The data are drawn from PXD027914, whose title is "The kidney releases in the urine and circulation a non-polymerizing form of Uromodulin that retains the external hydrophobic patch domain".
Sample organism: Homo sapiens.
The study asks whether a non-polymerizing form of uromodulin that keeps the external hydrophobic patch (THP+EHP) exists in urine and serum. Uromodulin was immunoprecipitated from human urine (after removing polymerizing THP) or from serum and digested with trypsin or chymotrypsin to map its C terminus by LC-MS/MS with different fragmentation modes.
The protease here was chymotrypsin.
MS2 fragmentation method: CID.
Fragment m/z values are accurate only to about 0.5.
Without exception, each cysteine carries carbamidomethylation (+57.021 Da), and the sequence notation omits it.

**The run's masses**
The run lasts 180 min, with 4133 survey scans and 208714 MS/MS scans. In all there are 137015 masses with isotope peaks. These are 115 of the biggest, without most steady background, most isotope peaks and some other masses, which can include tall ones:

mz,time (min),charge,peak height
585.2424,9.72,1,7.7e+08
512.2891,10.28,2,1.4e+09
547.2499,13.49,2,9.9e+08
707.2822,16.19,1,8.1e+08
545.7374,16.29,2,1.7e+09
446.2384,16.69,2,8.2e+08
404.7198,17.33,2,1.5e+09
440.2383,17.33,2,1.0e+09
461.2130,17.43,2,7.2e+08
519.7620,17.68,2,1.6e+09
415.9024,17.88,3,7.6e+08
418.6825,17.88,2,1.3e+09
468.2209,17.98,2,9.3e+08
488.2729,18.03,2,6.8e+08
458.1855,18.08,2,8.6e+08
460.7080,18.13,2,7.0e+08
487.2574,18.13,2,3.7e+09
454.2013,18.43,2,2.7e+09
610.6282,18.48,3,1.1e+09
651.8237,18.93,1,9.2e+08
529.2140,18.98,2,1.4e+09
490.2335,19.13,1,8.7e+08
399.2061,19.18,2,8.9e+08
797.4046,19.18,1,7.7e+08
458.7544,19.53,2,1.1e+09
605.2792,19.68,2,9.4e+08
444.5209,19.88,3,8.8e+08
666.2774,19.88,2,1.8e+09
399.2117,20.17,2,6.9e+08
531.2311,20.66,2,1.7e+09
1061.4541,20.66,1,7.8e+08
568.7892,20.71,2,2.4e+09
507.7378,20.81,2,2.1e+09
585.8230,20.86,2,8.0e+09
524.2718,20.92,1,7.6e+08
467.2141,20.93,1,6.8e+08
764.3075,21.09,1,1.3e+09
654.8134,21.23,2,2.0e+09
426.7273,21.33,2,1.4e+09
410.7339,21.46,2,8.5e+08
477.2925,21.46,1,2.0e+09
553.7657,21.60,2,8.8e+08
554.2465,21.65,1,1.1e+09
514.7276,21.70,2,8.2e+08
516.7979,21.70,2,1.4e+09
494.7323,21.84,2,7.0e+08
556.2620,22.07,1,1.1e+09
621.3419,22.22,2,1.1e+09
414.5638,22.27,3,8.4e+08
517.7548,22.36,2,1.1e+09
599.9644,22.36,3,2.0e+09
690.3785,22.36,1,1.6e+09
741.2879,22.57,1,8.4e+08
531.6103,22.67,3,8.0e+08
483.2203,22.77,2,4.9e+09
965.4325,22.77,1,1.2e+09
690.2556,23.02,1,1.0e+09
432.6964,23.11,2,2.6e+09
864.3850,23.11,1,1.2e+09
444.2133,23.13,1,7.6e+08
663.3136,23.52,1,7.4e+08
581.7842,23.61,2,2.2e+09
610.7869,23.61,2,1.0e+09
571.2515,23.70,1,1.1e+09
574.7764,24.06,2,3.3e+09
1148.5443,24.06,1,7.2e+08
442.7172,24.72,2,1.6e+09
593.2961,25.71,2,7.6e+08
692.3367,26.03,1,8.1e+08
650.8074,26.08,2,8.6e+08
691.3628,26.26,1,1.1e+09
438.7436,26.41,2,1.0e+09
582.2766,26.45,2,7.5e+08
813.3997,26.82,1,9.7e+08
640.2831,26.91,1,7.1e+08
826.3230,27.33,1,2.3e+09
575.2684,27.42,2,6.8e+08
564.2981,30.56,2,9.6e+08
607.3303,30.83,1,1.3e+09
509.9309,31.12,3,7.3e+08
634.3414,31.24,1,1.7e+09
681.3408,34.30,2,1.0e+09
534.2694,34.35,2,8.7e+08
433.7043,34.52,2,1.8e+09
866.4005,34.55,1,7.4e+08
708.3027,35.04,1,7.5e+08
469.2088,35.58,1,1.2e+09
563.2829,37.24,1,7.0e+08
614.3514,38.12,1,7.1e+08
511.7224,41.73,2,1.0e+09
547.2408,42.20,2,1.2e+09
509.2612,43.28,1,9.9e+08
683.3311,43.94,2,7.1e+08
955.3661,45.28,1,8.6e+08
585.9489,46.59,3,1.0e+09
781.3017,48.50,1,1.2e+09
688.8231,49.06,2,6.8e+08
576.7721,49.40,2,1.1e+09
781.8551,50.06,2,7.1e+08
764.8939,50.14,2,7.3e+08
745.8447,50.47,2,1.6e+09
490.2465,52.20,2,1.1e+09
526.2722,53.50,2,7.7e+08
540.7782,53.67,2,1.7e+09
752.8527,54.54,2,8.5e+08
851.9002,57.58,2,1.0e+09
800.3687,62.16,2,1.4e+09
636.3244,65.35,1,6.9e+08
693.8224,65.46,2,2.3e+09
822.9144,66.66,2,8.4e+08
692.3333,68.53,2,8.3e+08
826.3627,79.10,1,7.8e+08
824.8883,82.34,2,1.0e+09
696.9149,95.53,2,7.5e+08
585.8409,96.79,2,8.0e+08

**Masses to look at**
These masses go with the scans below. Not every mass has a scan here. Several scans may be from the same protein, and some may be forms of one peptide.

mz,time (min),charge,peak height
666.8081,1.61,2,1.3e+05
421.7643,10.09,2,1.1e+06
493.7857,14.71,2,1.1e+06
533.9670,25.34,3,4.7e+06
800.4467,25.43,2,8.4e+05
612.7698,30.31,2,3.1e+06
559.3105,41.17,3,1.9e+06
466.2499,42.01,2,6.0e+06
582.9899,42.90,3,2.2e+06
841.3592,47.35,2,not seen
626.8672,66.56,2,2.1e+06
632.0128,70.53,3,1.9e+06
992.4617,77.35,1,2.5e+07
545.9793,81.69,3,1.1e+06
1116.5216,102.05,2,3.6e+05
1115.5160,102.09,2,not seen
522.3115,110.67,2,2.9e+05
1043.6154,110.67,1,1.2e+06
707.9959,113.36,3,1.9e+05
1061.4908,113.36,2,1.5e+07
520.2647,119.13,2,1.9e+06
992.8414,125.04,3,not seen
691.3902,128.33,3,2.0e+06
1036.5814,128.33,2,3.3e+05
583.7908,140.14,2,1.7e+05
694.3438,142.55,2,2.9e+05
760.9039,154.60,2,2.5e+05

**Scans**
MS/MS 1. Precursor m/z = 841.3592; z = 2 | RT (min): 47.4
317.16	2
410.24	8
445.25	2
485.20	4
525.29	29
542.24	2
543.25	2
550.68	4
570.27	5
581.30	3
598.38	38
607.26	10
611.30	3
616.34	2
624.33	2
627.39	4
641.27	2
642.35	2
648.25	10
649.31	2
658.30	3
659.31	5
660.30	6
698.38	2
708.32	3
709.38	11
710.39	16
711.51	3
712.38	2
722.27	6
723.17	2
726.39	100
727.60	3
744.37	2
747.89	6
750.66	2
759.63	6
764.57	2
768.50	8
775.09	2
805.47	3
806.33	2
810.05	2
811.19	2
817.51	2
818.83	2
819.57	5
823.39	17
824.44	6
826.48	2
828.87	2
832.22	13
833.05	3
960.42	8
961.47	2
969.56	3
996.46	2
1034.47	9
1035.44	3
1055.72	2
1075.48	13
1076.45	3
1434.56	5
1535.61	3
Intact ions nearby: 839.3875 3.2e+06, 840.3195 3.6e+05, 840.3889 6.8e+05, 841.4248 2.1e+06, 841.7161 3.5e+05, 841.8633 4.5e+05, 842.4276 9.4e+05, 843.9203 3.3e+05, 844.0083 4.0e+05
Fragment ions: {"607.26": "y5", "722.27": "y6 +D", "1034.47": "y9 +PSQ", "648.25": "b5", "960.42": "b8 +PSQ", "1075.48": "b9 +D", "1434.56": "b12 +PDF", "1535.61": "b13 +T", "768.50": "b13++", "649.31": "b5 isotope", "723.17": "y6 isotope", "961.47": "b8 isotope", "1035.44": "y9 isotope", "1076.45": "b9 isotope"}
Peptide call: RDFNDPSQDPDFTQ
Est. probability: 0.90
Source protein: Cytoplasmic aconitate hydratase (ACO1, P21399)

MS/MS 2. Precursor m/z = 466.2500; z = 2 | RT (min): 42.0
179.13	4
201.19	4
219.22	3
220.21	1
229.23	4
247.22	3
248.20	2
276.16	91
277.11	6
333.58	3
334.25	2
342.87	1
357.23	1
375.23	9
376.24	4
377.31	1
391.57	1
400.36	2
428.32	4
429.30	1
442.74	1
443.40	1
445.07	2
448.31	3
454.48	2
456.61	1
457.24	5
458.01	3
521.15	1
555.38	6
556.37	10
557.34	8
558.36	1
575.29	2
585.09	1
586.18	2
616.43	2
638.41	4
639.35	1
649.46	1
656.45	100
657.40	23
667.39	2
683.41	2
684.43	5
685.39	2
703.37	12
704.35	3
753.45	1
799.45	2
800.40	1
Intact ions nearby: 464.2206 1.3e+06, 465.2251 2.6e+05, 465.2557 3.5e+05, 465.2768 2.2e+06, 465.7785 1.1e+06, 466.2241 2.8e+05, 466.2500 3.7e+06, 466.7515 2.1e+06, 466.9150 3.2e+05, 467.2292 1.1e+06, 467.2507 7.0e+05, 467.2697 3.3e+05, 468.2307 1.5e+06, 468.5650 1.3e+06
Fragment ions: {"179.13": "y1 +C", "276.16": "y2 +P", "375.23": "y3 +V", "575.29": "y5 +TV", "703.37": "y6 +K", "229.23": "b2 +DL", "656.45": "b6", "799.45": "y7-NH3", "638.41": "b6-H2O", "201.19": "a2", "657.40": "b6 isotope", "704.35": "y6 isotope", "800.40": "y7-NH3 isotope"}
Peptide call: DLKTVVPC
Est. probability: 0.99
Source protein: Cytoplasmic aconitate hydratase (ACO1, P21399)

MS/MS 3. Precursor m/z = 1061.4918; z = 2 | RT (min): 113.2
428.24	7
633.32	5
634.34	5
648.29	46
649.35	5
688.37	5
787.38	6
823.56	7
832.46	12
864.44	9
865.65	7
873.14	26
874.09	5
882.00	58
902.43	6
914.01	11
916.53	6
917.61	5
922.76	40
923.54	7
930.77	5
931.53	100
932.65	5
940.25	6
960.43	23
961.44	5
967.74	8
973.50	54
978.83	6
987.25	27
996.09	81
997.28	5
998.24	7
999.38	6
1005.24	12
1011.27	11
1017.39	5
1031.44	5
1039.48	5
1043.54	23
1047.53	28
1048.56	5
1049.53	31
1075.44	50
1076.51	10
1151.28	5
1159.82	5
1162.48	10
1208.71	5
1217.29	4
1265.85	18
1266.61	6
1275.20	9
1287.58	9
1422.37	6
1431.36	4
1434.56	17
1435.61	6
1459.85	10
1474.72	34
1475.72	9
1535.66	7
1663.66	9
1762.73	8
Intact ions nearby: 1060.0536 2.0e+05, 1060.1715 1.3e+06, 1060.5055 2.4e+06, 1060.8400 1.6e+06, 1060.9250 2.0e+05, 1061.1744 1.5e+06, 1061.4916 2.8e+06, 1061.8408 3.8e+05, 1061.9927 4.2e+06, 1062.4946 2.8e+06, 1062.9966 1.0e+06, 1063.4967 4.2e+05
Relative to scan 1, the neutral mass is about 440.27 Da heavier. The peaks in common include that scan's b5, b8, b9, b12 and b13. Moved by the same mass: scan 1's y5 to 1047.53 (y9 here), y6 to 1162.48 (y10 here), y9 to 1474.72 (y13 here).
Fragment ions: {"688.37": "y6", "1047.53": "y9 +PDF", "1162.48": "y10 +D", "1474.72": "y13 +PSQ", "648.29": "b5", "832.46": "b7 +PS", "960.43": "b8 +Q", "1075.44": "b9 +D", "1287.58": "b11 +PD", "1434.56": "b12 +F", "1535.66": "b13 +T", "1663.66": "b14 +Q", "1762.73": "b15 +V", "882.00": "b15++", "931.53": "b16++ +V", "996.09": "b17++ +E", "649.35": "b5 isotope", "961.44": "b8 isotope", "1048.56": "y9 isotope", "1076.51": "b9 isotope", "1435.61": "b12 isotope", "1475.72": "y13 isotope"}
Peptide call: RDFNDPSQDPDFTQVVEL
Est. probability: 0.99
Source protein: Cytoplasmic aconitate hydratase (ACO1, P21399)

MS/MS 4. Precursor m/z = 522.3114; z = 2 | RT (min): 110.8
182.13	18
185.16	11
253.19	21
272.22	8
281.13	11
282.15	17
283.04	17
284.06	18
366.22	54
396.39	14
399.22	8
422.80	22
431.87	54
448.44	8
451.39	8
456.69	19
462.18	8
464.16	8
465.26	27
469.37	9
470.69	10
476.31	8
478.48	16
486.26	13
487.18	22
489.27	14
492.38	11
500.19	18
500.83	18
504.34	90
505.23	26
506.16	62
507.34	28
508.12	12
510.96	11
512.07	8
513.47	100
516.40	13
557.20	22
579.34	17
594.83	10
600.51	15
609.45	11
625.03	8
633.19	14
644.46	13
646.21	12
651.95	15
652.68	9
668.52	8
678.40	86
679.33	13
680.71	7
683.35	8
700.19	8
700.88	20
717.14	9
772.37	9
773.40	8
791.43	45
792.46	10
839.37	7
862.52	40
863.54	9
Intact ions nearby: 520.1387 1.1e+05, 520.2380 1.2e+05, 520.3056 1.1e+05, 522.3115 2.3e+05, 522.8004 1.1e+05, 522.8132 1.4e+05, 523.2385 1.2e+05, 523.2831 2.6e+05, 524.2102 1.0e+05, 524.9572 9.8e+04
Fragment ions: {"182.13": "y1 +Y", "253.19": "y2 +A", "366.22": "y3 +I", "465.26": "y4 +V", "772.37": "y7 +PPL", "185.16": "b2 +LA", "272.22": "b3 +S", "579.34": "b6 +PPL", "678.40": "b7 +V", "791.43": "b8 +I", "862.52": "b9 +A", "513.47": "prec-H2O++", "679.33": "b7 isotope", "792.46": "b8 isotope", "863.54": "b9 isotope"}
Peptide call: LASPPLVIAY
Est. probability: 0.99
Source protein: Cytoplasmic aconitate hydratase (ACO1, P21399)

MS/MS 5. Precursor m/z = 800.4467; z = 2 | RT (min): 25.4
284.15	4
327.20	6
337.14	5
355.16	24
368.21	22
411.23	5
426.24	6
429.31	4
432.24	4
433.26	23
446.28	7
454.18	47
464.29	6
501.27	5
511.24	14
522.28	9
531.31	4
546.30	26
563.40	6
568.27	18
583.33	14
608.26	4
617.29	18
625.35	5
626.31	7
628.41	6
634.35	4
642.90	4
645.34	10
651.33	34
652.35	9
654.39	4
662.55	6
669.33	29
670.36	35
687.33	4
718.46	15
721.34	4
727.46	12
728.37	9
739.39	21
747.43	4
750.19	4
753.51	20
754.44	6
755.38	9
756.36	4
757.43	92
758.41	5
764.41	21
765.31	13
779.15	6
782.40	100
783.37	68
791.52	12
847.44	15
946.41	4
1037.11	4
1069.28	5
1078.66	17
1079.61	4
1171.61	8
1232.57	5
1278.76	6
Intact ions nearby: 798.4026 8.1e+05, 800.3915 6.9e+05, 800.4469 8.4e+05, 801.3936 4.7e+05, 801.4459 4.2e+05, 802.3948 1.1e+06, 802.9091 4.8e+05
Fragment ions: {"429.31": "y4", "753.51": "y7 +PVQ", "1078.66": "y10 +PLD", "1278.76": "y12 +AE", "522.28": "b5", "847.44": "b8 +PLD", "1171.61": "b11 +PVQ", "727.46": "b14++ +PGK", "411.23": "y4-H2O", "791.52": "prec-H2O++", "754.44": "y7 isotope", "1079.61": "y10 isotope"}
Peptide call: AHLAEPLDPVQPGKK
Est. probability: 0.70
Source protein: Cytoplasmic aconitate hydratase (ACO1, P21399), if the peptide is right

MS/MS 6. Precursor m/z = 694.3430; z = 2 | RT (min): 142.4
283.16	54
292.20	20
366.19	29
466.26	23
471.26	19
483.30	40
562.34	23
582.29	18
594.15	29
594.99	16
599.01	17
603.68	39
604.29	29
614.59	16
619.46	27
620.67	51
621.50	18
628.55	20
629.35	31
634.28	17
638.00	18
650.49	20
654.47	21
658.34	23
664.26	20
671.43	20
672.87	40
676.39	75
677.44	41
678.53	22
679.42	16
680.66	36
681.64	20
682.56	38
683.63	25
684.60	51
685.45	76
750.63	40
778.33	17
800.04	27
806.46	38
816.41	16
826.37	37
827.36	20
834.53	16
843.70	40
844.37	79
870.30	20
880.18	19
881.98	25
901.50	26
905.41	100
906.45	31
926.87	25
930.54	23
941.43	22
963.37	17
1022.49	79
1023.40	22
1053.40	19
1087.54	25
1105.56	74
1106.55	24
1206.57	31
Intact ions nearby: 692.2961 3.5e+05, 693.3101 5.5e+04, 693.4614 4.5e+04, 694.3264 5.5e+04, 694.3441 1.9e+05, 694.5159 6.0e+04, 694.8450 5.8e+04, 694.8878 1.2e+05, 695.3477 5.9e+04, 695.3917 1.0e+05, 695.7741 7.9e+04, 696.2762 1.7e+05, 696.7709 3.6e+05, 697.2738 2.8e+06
Fragment ions: {"283.16": "y2 +TY", "483.30": "y4 +SI", "582.29": "y5 +V", "826.37": "y7 +DE", "1022.49": "y9 +PV", "366.19": "b3 +AFF", "562.34": "b5 +PV", "806.46": "b7 +DE", "905.41": "b8 +V", "1105.56": "b10 +SI", "1206.57": "b11 +T", "466.26": "y4-NH3", "1087.54": "b10-H2O", "685.45": "prec-H2O++", "827.36": "y7 isotope", "906.45": "b8 isotope", "1023.40": "y9 isotope", "1106.55": "b10 isotope"}
Peptide call: AFFPVDEVSITY
Est. probability: 0.99
Source protein: Cytoplasmic aconitate hydratase (ACO1, P21399)

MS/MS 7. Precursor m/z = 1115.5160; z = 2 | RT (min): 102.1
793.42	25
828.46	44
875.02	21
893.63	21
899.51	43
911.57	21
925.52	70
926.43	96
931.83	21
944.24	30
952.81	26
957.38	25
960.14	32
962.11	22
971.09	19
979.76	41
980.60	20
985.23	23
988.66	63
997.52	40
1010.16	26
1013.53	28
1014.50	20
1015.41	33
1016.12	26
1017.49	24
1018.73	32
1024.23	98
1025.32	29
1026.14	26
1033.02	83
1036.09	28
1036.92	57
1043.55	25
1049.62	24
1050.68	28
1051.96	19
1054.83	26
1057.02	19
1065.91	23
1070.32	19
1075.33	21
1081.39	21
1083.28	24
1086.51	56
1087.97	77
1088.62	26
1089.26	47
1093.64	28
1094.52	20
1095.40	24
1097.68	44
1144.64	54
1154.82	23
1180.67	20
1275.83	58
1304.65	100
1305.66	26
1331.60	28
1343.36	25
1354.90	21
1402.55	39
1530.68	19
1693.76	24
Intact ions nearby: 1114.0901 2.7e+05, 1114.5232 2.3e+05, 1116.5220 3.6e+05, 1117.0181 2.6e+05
Fragment ions: {"926.43": "y9", "1086.51": "y10 +C", "1331.60": "y12 +NM", "1402.55": "y13 +A", "1015.41": "y19++", "828.46": "b8", "899.51": "b9 +A", "1013.53": "b10 +N", "1144.64": "b11 +M", "1304.65": "b12 +C", "1530.68": "b14 +PE", "1693.76": "b15 +Y", "911.57": "b17++ +GA", "962.11": "b18++ +T", "997.52": "b19++ +A", "1033.02": "b20++ +A", "1014.50": "b10 isotope", "1305.66": "b12 isotope"}
Peptide call: SIADRATIANMCPEYGATAAF
Est. probability: 0.99
Source protein: Cytoplasmic aconitate hydratase (ACO1, P21399)

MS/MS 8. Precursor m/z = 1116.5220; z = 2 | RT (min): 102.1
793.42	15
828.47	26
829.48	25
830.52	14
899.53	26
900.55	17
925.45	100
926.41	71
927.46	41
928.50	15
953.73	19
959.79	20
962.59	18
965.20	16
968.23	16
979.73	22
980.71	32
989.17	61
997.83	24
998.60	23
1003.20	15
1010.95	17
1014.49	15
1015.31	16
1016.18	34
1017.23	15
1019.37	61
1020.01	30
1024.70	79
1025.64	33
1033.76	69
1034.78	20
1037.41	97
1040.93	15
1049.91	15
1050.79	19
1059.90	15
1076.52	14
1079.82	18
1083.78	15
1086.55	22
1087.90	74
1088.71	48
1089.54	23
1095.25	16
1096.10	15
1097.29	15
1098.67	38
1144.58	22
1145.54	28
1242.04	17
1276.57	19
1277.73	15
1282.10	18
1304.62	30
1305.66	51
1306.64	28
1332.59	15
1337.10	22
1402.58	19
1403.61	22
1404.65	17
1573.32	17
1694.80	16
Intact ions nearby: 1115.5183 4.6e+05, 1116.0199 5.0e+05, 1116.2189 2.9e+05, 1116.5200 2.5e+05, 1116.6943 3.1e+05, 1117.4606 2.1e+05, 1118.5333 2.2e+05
Fragment ions: {"1086.55": "y10", "1332.59": "y12 +N[Deamidated]M", "1403.61": "y13 +A", "980.71": "y18++", "1016.18": "y19++ +A", "828.47": "b8", "899.53": "b9 +A", "1014.49": "b10 +N[Deamidated]", "1145.54": "b11 +M", "1305.66": "b12 +C", "1402.58": "b13 +P", "1694.80": "b15 +EY", "1033.76": "b20++", "900.55": "b9 isotope", "1306.64": "b12 isotope", "1404.65": "y13 isotope"}
Peptide call: SIADRATIAN[Deamidated]MCPEYGATAAF with an M+1 precursor
Est. probability: 0.85
Source protein: Cytoplasmic aconitate hydratase (ACO1, P21399)

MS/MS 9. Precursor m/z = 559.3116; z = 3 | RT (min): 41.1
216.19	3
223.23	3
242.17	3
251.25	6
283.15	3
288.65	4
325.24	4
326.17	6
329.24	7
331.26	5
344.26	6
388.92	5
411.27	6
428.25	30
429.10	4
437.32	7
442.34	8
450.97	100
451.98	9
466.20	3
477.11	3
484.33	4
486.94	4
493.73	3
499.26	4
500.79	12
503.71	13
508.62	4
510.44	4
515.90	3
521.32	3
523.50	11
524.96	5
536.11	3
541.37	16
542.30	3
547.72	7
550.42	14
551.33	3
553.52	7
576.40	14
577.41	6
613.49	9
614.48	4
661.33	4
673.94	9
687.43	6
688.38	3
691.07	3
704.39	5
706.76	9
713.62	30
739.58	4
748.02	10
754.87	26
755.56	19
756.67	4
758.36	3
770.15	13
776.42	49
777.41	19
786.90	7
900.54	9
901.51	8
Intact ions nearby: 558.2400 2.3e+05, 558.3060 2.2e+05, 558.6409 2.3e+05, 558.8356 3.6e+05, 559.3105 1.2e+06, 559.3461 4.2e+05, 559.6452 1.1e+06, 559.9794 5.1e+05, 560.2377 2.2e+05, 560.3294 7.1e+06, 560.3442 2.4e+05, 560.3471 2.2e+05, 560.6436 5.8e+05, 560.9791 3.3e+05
Fragment ions: {"576.40": "y5", "704.39": "y6 +Q", "900.54": "y8 +PV", "450.97": "y8++", "613.49": "y11++ +PLD", "713.62": "y13++ +AE", "770.15": "y14++ +L", "251.25": "b2 +HL", "661.33": "b6", "776.42": "b7 +D", "437.32": "b8++ +P", "486.94": "b9++ +V", "428.25": "b8-H2O++", "223.23": "a2", "577.41": "y5 isotope", "777.41": "b7 isotope"}
Peptide call: HLAEPLDPVQPGKKF
Est. probability: 0.99
Source protein: Cytoplasmic aconitate hydratase (ACO1, P21399)

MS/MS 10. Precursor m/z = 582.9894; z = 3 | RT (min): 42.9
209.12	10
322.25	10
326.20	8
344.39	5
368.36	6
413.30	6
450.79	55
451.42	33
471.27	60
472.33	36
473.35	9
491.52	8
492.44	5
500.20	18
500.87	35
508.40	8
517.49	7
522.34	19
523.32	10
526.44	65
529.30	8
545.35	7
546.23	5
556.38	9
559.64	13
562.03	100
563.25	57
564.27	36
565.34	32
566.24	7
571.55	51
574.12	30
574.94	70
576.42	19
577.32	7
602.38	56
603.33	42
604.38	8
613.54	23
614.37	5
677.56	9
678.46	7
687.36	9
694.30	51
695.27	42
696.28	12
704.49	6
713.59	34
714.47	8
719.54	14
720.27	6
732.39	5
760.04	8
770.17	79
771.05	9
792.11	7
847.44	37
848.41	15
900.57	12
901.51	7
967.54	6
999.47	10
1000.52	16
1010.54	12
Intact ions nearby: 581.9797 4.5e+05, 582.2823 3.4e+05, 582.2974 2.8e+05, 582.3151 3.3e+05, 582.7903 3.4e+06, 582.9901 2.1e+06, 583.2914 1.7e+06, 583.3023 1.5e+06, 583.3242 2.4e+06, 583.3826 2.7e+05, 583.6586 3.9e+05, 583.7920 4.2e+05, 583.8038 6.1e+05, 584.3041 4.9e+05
Relative to scan 9, the neutral mass is about 71.03 Da heavier. The peaks in common include that scan's y5, y8, y8++, y11++, y13++ and y14++. Moved by the same mass: scan 9's b2 to 322.25 (b3 here), b6 to 732.39 (b7 here), b7 to 847.44 (b8 here).
Fragment ions: {"576.42": "y5", "900.57": "y8 +PVQ", "450.79": "y8++", "508.40": "y9++ +D", "613.54": "y11++ +PL", "713.59": "y13++ +AE", "770.17": "y14++ +L", "559.64": "y15+++ +H", "209.12": "b2 +AH", "322.25": "b3 +L", "732.39": "b7", "847.44": "b8 +D", "687.36": "y6-NH3", "522.34": "b5 or b10++", "577.32": "y5 isotope", "848.41": "b8 isotope", "901.51": "y8 isotope"}
Peptide call: AHLAEPLDPVQPGKKF
Est. probability: 0.99
Source protein: Cytoplasmic aconitate hydratase (ACO1, P21399)

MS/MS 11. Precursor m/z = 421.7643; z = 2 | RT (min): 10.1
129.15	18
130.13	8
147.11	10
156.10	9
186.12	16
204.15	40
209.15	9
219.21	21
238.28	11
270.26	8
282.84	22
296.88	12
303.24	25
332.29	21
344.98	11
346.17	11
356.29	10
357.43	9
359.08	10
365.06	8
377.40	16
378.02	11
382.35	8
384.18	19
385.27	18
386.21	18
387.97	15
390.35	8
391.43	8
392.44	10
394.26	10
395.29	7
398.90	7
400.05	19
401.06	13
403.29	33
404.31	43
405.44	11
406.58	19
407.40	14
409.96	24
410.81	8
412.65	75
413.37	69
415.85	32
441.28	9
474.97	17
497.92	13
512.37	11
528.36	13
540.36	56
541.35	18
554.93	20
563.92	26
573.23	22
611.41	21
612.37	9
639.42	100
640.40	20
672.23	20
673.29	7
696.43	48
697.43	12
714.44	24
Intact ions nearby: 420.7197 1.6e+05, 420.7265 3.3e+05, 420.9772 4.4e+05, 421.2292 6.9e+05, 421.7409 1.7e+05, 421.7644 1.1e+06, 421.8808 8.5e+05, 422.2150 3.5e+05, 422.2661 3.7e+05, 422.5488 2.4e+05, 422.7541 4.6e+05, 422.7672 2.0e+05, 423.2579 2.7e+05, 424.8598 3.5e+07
Fragment ions: {"147.11": "y1 +K", "204.15": "y2 +G", "303.24": "y3 +V", "384.18": "b3 +RQV", "441.28": "b4 +G", "540.36": "b5 +V", "639.42": "b6 +V", "696.43": "b7 +G", "186.12": "y2-H2O", "356.29": "a3", "129.15": "a1 or y1-H2O", "412.65": "prec-H2O++", "640.40": "b6 isotope", "697.43": "b7 isotope"}
Peptide call: RQVGVVGK
Est. probability: 0.99
Source protein: Cytoplasmic aconitate hydratase (ACO1, P21399)

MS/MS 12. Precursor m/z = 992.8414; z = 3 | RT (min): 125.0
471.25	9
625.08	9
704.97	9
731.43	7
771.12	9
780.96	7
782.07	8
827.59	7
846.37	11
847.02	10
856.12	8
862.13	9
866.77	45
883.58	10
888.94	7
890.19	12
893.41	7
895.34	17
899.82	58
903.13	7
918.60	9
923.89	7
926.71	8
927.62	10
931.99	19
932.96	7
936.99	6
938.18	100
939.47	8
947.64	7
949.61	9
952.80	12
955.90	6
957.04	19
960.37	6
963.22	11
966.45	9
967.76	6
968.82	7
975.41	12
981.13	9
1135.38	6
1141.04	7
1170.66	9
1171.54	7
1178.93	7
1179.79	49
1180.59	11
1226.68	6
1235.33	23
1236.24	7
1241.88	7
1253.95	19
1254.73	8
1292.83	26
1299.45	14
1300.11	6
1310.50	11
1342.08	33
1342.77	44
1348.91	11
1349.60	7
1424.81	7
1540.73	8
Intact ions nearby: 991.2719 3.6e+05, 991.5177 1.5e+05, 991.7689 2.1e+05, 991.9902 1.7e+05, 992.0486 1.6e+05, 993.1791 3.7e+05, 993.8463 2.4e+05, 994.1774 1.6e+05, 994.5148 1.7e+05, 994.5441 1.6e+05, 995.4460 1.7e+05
Fragment ions: {"960.37": "y8", "963.22": "y17++", "1253.95": "y22++", "1424.81": "y26++", "471.25": "b5", "625.08": "b12++", "704.97": "b13++ +C", "846.37": "b16++ +PAD", "903.13": "b17++ +L", "952.80": "b18++ +V", "1135.38": "b21++ +IDH", "1178.93": "b22++ +S", "1235.33": "b23++ +I", "1299.45": "b24++ +Q", "866.77": "b24+++", "1348.91": "b25++ +V", "899.82": "b25+++", "938.18": "b26+++ +D", "856.12": "y15-H2O++"}
Peptide call: KLGGDPEKINPVCPADLVIDHSIQVDF
Est. probability: 0.99
Source protein: Cytoplasmic aconitate hydratase (ACO1, P21399)

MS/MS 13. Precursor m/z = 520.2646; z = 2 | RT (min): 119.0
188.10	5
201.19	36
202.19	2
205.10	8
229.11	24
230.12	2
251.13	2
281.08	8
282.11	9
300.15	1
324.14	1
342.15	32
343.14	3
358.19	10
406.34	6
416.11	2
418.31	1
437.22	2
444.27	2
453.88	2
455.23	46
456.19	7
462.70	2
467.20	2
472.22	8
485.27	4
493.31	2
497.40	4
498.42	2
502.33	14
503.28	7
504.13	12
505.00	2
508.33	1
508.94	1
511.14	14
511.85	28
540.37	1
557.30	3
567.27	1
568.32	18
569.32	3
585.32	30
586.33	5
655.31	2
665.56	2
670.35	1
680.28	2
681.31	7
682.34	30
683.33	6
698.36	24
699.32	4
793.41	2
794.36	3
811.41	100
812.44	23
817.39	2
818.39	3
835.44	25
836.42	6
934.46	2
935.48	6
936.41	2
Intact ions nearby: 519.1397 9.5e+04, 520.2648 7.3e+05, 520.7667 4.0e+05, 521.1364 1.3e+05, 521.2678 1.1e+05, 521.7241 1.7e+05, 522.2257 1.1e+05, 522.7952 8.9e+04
Fragment ions: {"205.10": "y1 +W", "342.15": "y2 +H", "455.23": "y3 +L", "568.32": "y4 +I", "682.34": "y5 +N", "811.41": "y6 +E", "406.34": "y6++", "462.70": "y7++ +I", "229.11": "b2 +DI", "358.19": "b3 +E", "472.22": "b4 +N", "585.32": "b5 +I", "698.36": "b6 +L", "835.44": "b7 +H", "188.10": "y1-NH3", "793.41": "y6-H2O", "794.36": "y6-NH3", "680.28": "b6-H2O", "681.31": "b6-NH3", "818.39": "b7-NH3", "201.19": "a2", "557.30": "a5", "511.14": "prec-H2O++", "456.19": "y3 isotope", "569.32": "y4 isotope", "586.33": "b5 isotope", "683.33": "y5 isotope", "699.32": "b6 isotope", "812.44": "y6 isotope", "836.42": "b7 isotope"}
Peptide call: DIENILHW
Est. probability: 0.99
Source protein: Cytoplasmic aconitate hydratase (ACO1, P21399)

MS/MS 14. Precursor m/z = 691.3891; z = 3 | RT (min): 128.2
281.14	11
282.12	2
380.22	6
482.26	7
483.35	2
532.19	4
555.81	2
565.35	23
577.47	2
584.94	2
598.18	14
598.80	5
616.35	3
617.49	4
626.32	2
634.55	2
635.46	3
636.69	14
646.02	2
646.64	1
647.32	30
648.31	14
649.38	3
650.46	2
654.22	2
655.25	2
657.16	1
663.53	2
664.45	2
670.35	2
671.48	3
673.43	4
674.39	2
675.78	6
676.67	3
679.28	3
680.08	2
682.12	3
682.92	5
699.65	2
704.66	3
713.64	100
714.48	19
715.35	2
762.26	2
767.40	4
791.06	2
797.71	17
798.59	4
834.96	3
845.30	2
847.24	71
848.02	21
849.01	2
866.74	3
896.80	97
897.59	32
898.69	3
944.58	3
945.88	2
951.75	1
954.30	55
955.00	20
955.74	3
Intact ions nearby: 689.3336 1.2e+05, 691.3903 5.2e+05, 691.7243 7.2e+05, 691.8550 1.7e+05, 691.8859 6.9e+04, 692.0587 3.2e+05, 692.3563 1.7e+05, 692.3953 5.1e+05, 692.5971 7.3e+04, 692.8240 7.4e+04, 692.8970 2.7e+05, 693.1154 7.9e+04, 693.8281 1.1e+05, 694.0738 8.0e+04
Fragment ions: {"281.14": "y2 +DF", "380.22": "y3 +V", "647.32": "y6 +PAV", "635.46": "b11++", "713.64": "b13++ +GV", "797.71": "b15++ +PA", "847.24": "b16++ +V", "565.35": "b16+++", "896.80": "b17++ +V", "598.18": "b17+++", "954.30": "b18++ +D", "636.69": "b18+++", "648.31": "y6 isotope"}
Peptide call: KPARVILQDFTGVPAVVDF
Est. probability: 0.99
Source protein: Cytoplasmic aconitate hydratase (ACO1, P21399)

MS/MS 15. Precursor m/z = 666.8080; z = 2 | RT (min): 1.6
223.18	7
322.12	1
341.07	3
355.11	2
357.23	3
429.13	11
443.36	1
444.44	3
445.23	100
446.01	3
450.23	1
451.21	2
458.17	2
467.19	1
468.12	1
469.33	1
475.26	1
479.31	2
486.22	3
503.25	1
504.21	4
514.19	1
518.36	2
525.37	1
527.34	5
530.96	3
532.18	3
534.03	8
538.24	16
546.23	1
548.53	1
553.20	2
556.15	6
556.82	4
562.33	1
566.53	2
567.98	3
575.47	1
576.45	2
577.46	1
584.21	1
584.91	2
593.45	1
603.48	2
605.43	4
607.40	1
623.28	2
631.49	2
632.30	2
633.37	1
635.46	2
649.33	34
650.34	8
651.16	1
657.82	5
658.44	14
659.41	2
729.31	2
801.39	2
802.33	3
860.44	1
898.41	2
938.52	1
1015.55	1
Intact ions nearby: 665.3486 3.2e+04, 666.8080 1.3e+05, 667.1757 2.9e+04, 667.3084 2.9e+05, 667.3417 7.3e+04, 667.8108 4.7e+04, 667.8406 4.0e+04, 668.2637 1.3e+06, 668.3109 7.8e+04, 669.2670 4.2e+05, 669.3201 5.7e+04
Fragment ions: {"518.36": "y8++", "631.49": "y10++ +PE", "801.39": "b7", "657.82": "prec-H2O++"}
Peptide call: APEHHNDHKTF
Est. probability: 0.90
Source protein: Cytoplasmic aconitate hydratase (ACO1, P21399)

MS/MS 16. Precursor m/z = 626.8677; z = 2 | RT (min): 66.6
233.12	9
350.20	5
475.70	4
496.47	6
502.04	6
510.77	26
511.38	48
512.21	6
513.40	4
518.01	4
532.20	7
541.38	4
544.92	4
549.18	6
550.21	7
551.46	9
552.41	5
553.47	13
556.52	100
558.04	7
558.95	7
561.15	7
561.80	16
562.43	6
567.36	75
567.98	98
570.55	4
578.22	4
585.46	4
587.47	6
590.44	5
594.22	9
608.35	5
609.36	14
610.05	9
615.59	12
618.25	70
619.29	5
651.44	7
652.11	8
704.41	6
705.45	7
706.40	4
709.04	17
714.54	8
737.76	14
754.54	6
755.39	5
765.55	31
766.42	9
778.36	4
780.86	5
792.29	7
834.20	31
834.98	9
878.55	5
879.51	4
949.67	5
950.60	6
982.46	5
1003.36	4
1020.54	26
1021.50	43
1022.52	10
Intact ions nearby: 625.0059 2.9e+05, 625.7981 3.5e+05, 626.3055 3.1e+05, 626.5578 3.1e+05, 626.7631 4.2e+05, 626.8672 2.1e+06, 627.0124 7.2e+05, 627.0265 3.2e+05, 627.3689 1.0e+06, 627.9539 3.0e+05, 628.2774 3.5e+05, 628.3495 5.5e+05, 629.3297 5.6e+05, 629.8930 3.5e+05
Fragment ions: {"233.12": "y2 +IT", "587.47": "y6", "567.36": "b6", "765.55": "b8 +VV", "878.55": "b9 +I", "1020.54": "b11 +AA", "549.18": "b6-H2O", "510.77": "b11++ or y11-H2O++", "618.25": "prec-H2O++", "766.42": "b8 isotope"}
Peptide call: TLAHGSVVIAAIT
Est. probability: 0.98
Source protein: Cytoplasmic aconitate hydratase (ACO1, P21399)

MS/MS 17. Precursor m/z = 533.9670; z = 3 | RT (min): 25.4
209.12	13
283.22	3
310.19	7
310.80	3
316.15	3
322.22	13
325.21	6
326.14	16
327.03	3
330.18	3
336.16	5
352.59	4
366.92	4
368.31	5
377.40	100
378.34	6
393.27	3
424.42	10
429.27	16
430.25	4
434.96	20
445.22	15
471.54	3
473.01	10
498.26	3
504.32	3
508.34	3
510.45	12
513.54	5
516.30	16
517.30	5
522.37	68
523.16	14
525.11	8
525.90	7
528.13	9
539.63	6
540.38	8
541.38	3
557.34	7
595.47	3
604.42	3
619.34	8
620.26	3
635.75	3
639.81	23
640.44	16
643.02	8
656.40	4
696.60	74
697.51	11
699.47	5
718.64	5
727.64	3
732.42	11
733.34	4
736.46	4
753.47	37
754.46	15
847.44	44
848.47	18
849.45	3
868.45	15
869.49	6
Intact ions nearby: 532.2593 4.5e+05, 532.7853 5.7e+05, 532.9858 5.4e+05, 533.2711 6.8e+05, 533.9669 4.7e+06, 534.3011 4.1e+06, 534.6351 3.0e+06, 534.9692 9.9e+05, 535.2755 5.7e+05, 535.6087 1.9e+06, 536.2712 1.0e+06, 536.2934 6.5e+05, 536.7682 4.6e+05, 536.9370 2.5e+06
Against scan 10, this peptide measures about 147.07 Da lighter. The peaks in common include scan 10's b2, b3, b7 and b8. Moved by the same mass, divided by the ion's charge: scan 10's y5 to 429.27 (y4 here), y8 to 753.47 (y7 here), y8++ to 377.40 (y7++ here), y9++ to 434.96 (y8++ here), y13++ to 639.81 (y12++ here).
Fragment ions: {"429.27": "y4", "557.34": "y5 +Q", "656.40": "y6 +V", "753.47": "y7 +P", "377.40": "y7++", "868.45": "y8 +D", "434.96": "y8++", "604.42": "y11++ +EPL", "639.81": "y12++ +A", "696.60": "y13++ +L", "510.45": "y14+++ +H", "209.12": "b2 +AH", "322.22": "b3 +L", "393.27": "b4 +A", "619.34": "b6 +EP", "310.19": "b6++", "732.42": "b7 +L", "366.92": "b7++", "847.44": "b8 +D", "424.42": "b8++", "473.01": "b9++ +P", "736.46": "y7-NH3", "504.32": "b5-H2O", "522.37": "b10++ or b5", "528.13": "prec-H2O+++", "430.25": "y4 isotope", "620.26": "b6 isotope", "733.34": "b7 isotope", "754.46": "y7 isotope", "848.47": "b8 isotope", "869.49": "y8 isotope"}
Peptide call: AHLAEPLDPVQPGKK
Est. probability: 0.99
Source protein: Cytoplasmic aconitate hydratase (ACO1, P21399)

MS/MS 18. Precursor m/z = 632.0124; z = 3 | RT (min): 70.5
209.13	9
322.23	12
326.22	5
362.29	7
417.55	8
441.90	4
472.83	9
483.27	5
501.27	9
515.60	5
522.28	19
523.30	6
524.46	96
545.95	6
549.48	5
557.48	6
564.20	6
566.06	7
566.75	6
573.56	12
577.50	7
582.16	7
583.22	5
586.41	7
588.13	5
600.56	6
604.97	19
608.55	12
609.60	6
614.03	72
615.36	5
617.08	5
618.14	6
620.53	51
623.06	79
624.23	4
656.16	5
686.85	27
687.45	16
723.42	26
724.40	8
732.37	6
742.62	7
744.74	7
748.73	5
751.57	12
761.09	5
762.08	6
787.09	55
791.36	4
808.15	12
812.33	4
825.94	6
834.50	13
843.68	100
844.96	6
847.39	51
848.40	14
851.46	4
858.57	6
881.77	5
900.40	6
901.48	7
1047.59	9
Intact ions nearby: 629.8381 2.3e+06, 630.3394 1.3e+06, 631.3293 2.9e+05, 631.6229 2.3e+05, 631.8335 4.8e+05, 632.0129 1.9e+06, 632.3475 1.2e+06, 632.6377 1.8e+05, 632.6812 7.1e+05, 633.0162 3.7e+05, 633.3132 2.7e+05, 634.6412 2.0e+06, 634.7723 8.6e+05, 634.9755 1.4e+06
Compared with scan 10, this peptide measures about 147.07 Da heavier. Shared peaks include that scan's b2, b3, b7 and b8. Moved by the same mass, divided by the ion's charge: that scan's y5 to 723.42 (y6 here), y8 to 1047.59 (y9 here), y8++ to 524.46 (y9++ here), y11++ to 686.85 (y12++ here), y13++ to 787.09 (y14++ here).
Fragment ions: {"723.42": "y6", "362.29": "y6++", "851.46": "y7 +Q", "1047.59": "y9 +PV", "524.46": "y9++", "686.85": "y12++ +PLD", "751.57": "y13++ +E", "501.27": "y13+++", "787.09": "y14++ +A", "843.68": "y15++ +L", "608.55": "y16+++ +H", "209.13": "b2 +AH", "322.23": "b3 +L", "732.37": "b7", "847.39": "b8 +D", "472.83": "b9++ +P", "586.41": "b11++ +VQ", "522.28": "b5 or b10++", "834.50": "y7-NH3 or y15-H2O++", "724.40": "y6 isotope", "848.40": "b8 isotope"}
Peptide call: AHLAEPLDPVQPGKKFF
Est. probability: 0.99
Source protein: Cytoplasmic aconitate hydratase (ACO1, P21399)

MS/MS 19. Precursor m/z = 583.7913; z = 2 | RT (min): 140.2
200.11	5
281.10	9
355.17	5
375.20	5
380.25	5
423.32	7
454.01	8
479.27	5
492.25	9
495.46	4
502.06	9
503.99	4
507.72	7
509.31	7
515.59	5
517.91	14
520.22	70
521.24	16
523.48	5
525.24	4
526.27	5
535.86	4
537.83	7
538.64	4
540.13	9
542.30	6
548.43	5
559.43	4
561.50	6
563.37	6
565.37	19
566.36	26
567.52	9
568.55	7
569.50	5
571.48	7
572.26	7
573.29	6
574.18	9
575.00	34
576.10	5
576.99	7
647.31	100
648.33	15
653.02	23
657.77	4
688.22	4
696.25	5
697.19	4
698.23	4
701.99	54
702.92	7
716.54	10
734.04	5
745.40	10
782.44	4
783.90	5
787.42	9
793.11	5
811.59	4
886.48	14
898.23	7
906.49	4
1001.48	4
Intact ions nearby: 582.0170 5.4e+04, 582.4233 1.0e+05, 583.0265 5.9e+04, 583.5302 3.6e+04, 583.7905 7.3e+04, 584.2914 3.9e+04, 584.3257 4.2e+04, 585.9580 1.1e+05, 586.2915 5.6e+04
Relative to scan 14, this peptide measures about 905.58 Da lighter. Shared peaks include scan 14's y2, y3 and y6.
Fragment ions: {"281.10": "y2 +DF", "380.25": "y3 +V", "479.27": "y4 +V", "647.31": "y6 +PA", "520.22": "b5", "787.42": "b8 +PAV", "886.48": "b9 +V", "1001.48": "b10 +D", "492.25": "a5", "575.00": "prec-H2O++", "521.24": "b5 isotope", "648.33": "y6 isotope"}
Peptide call: DFTGVPAVVDF
Est. probability: 0.99
Source protein: Cytoplasmic aconitate hydratase (ACO1, P21399)

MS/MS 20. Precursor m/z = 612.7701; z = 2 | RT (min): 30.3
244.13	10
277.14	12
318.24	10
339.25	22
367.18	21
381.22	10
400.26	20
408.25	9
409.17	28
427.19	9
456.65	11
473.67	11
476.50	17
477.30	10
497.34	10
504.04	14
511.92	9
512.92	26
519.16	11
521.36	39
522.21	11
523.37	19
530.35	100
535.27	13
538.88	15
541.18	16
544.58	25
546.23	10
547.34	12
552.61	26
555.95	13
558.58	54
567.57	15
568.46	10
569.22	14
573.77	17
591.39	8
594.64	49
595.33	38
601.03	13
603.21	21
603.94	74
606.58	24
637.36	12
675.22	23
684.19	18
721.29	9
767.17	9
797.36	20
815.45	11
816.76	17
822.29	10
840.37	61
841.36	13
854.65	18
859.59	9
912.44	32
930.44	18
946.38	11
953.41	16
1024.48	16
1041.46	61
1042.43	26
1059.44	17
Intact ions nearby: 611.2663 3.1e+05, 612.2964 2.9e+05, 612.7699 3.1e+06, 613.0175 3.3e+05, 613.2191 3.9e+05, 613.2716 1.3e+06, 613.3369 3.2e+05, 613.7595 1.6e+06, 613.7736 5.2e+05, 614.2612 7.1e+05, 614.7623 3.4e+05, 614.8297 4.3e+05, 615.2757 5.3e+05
Fragment ions: {"684.19": "y5", "840.37": "y6 +R", "953.41": "y7 +I", "1024.48": "y8 +A", "512.92": "y8++", "541.18": "b5", "815.45": "b7 +NC", "930.44": "b8 +D", "1059.44": "b9 +E", "530.35": "b9++", "277.14": "y2-H2O", "367.18": "b4-H2O", "523.37": "b5-H2O", "637.36": "b6-H2O", "797.36": "b7-H2O", "912.44": "b8-H2O", "1041.46": "b9-H2O", "244.13": "a3", "603.94": "prec-H2O++", "841.36": "y6 isotope"}
Peptide call: EAAIRNCDEF
Est. probability: 0.99
Source protein: Cytoplasmic aconitate hydratase (ACO1, P21399)

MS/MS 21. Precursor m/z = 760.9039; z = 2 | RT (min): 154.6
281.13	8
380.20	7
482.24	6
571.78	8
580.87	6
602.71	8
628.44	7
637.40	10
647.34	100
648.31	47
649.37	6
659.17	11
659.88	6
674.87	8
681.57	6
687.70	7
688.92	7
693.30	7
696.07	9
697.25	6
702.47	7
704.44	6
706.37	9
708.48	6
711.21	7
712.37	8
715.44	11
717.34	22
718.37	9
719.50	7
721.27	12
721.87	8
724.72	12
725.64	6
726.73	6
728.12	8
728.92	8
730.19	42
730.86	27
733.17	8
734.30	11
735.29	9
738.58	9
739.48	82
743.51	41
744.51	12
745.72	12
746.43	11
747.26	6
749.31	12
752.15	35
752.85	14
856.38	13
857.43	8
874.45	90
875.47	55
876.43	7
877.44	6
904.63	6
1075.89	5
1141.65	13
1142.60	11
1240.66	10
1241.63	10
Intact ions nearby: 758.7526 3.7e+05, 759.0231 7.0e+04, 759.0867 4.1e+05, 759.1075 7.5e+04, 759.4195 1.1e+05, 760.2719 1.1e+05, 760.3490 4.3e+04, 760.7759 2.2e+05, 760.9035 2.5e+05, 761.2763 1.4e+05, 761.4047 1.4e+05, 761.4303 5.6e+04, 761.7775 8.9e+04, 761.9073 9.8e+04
Relative to scan 19, the neutral mass is about 354.23 Da heavier. The peaks in common include that scan's y2, y3 and y6. Moved by the same mass: that scan's b5 to 874.45 (b8 here), b8 to 1141.65 (b11 here), b9 to 1240.66 (b12 here).
Fragment ions: {"281.13": "y2 +DF", "380.20": "y3 +V", "647.34": "y6 +PAV", "746.43": "y7 +V", "718.37": "b6", "874.45": "b8 +GV", "1141.65": "b11 +PAV", "1240.66": "b12 +V", "856.38": "b8-H2O", "752.15": "prec-H2O++", "752.85": "prec-NH3++", "648.31": "y6 isotope", "747.26": "y7 isotope", "875.47": "b8 isotope", "1142.60": "b11 isotope", "1241.63": "b12 isotope"}
Peptide call: ILQDFTGVPAVVDF
Est. probability: 0.90
Source protein: Cytoplasmic aconitate hydratase (ACO1, P21399)

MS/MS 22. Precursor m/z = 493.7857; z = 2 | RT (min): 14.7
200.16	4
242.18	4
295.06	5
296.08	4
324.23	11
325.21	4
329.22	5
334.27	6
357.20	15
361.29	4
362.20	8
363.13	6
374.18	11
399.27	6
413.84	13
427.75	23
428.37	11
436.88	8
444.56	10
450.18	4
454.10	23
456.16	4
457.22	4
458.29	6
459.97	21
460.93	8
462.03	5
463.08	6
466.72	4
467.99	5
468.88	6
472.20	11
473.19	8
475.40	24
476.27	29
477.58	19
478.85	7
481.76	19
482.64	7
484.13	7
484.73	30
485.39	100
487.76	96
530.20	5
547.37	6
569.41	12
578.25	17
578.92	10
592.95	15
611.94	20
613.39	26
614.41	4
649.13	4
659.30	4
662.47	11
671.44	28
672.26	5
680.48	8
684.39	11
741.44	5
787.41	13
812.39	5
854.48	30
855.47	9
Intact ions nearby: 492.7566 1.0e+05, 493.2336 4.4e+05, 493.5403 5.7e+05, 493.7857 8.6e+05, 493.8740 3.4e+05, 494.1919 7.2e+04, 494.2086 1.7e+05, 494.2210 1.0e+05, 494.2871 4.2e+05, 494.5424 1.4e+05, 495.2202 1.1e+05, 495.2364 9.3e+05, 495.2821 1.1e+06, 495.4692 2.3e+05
Fragment ions: {"374.18": "y4", "659.30": "y7 +AVD", "787.41": "y8 +K", "458.29": "y9++ +K", "200.16": "b2 +AK", "399.27": "b4 +KA", "613.39": "b6 +VD", "684.39": "b7 +A", "741.44": "b8 +G", "854.48": "b9 +L", "427.75": "b9++", "357.20": "y4-NH3", "472.20": "y5-NH3", "484.73": "prec-H2O++", "614.41": "b6 isotope", "855.47": "b9 isotope"}
Peptide call: AKKAVDAGLN
Est. probability: 0.99
Source protein: Cytoplasmic aconitate hydratase (ACO1, P21399)

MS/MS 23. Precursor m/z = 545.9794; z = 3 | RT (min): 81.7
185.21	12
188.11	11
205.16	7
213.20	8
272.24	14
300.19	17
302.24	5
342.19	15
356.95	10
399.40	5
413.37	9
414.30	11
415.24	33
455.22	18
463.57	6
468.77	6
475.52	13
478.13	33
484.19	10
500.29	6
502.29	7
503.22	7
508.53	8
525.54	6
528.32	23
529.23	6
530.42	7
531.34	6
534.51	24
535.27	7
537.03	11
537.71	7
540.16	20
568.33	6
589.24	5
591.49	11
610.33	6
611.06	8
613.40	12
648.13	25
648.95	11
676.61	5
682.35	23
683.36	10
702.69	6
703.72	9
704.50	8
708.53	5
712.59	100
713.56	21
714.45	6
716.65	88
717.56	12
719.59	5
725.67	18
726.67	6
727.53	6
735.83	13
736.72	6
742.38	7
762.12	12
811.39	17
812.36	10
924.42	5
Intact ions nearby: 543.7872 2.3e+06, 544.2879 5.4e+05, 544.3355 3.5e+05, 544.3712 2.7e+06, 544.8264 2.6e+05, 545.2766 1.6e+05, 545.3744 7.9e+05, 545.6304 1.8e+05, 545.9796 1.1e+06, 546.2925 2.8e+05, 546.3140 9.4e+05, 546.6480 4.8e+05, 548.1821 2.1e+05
Relative to scan 13, the neutral mass is about 596.40 Da heavier. Recurring here: that scan's y1, y2, y3, y4, y5 and y6.
Fragment ions: {"205.16": "y1 +W", "342.19": "y2 +H", "455.22": "y3 +L", "568.33": "y4 +I", "682.35": "y5 +N", "811.39": "y6 +E", "924.42": "y7 +I", "712.59": "y11++", "475.52": "y11+++", "762.12": "y12++ +V", "213.20": "b2 +LV", "413.37": "b7++", "591.49": "b10++ +ENI", "716.65": "b12++ +LH", "468.77": "b8-H2O++", "185.21": "a2", "356.95": "b6++ or b9+++", "478.13": "b8++ or b12+++", "648.13": "b11++ or y10++", "540.16": "prec-H2O+++", "683.36": "y5 isotope", "812.36": "y6 isotope"}
Peptide call: LVKKQDIENILHW
Est. probability: 0.99
Source protein: Cytoplasmic aconitate hydratase (ACO1, P21399)

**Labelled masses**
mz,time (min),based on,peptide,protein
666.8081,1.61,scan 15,APEHHNDHKTF,ACO1
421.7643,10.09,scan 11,RQVGVVGK,ACO1
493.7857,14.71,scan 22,AKKAVDAGLN,ACO1
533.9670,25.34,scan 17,AHLAEPLDPVQPGKK,ACO1
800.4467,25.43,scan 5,AHLAEPLDPVQPGKK (uncertain),"ACO1, if the peptide is right"
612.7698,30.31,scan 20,EAAIRNCDEF,ACO1
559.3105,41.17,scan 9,HLAEPLDPVQPGKKF,ACO1
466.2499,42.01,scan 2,DLKTVVPC,ACO1
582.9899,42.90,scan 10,AHLAEPLDPVQPGKKF,ACO1
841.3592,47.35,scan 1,RDFNDPSQDPDFTQ,ACO1
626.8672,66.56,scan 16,TLAHGSVVIAAIT,ACO1
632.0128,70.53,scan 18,AHLAEPLDPVQPGKKFF,ACO1
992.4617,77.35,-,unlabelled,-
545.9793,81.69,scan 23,LVKKQDIENILHW,ACO1
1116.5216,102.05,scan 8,SIADRATIAN[Deamidated]MCPEYGATAAF with an M+1 precursor,ACO1
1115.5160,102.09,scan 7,SIADRATIANMCPEYGATAAF,ACO1
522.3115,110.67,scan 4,LASPPLVIAY,ACO1
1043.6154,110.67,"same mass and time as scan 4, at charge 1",LASPPLVIAY,ACO1
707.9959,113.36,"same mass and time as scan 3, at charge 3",RDFNDPSQDPDFTQVVEL,ACO1
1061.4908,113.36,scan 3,RDFNDPSQDPDFTQVVEL,ACO1
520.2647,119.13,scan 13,DIENILHW,ACO1
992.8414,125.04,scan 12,KLGGDPEKINPVCPADLVIDHSIQVDF,ACO1
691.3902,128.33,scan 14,KPARVILQDFTGVPAVVDF,ACO1
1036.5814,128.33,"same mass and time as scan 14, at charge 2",KPARVILQDFTGVPAVVDF,ACO1
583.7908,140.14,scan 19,DFTGVPAVVDF,ACO1
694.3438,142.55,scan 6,AFFPVDEVSITY,ACO1
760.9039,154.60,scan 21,ILQDFTGVPAVVDF,ACO1

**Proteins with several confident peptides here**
- Scans 1, 2, 3, 4, 6, 7, 8, 9, 10, 11, 12, 13, 14, 15, 16, 17, 18, 19, 20, 21, 22 and 23: 21 peptides of Cytoplasmic aconitate hydratase (ACO1, P21399). These scans cover residues 6-22, 44-66, 79-97, 106-132, 269-276, 289-319, 344-369, 405-415, 423-435, 453-462 and 551-560 of its 889 residues. Scan 5 may belong here too.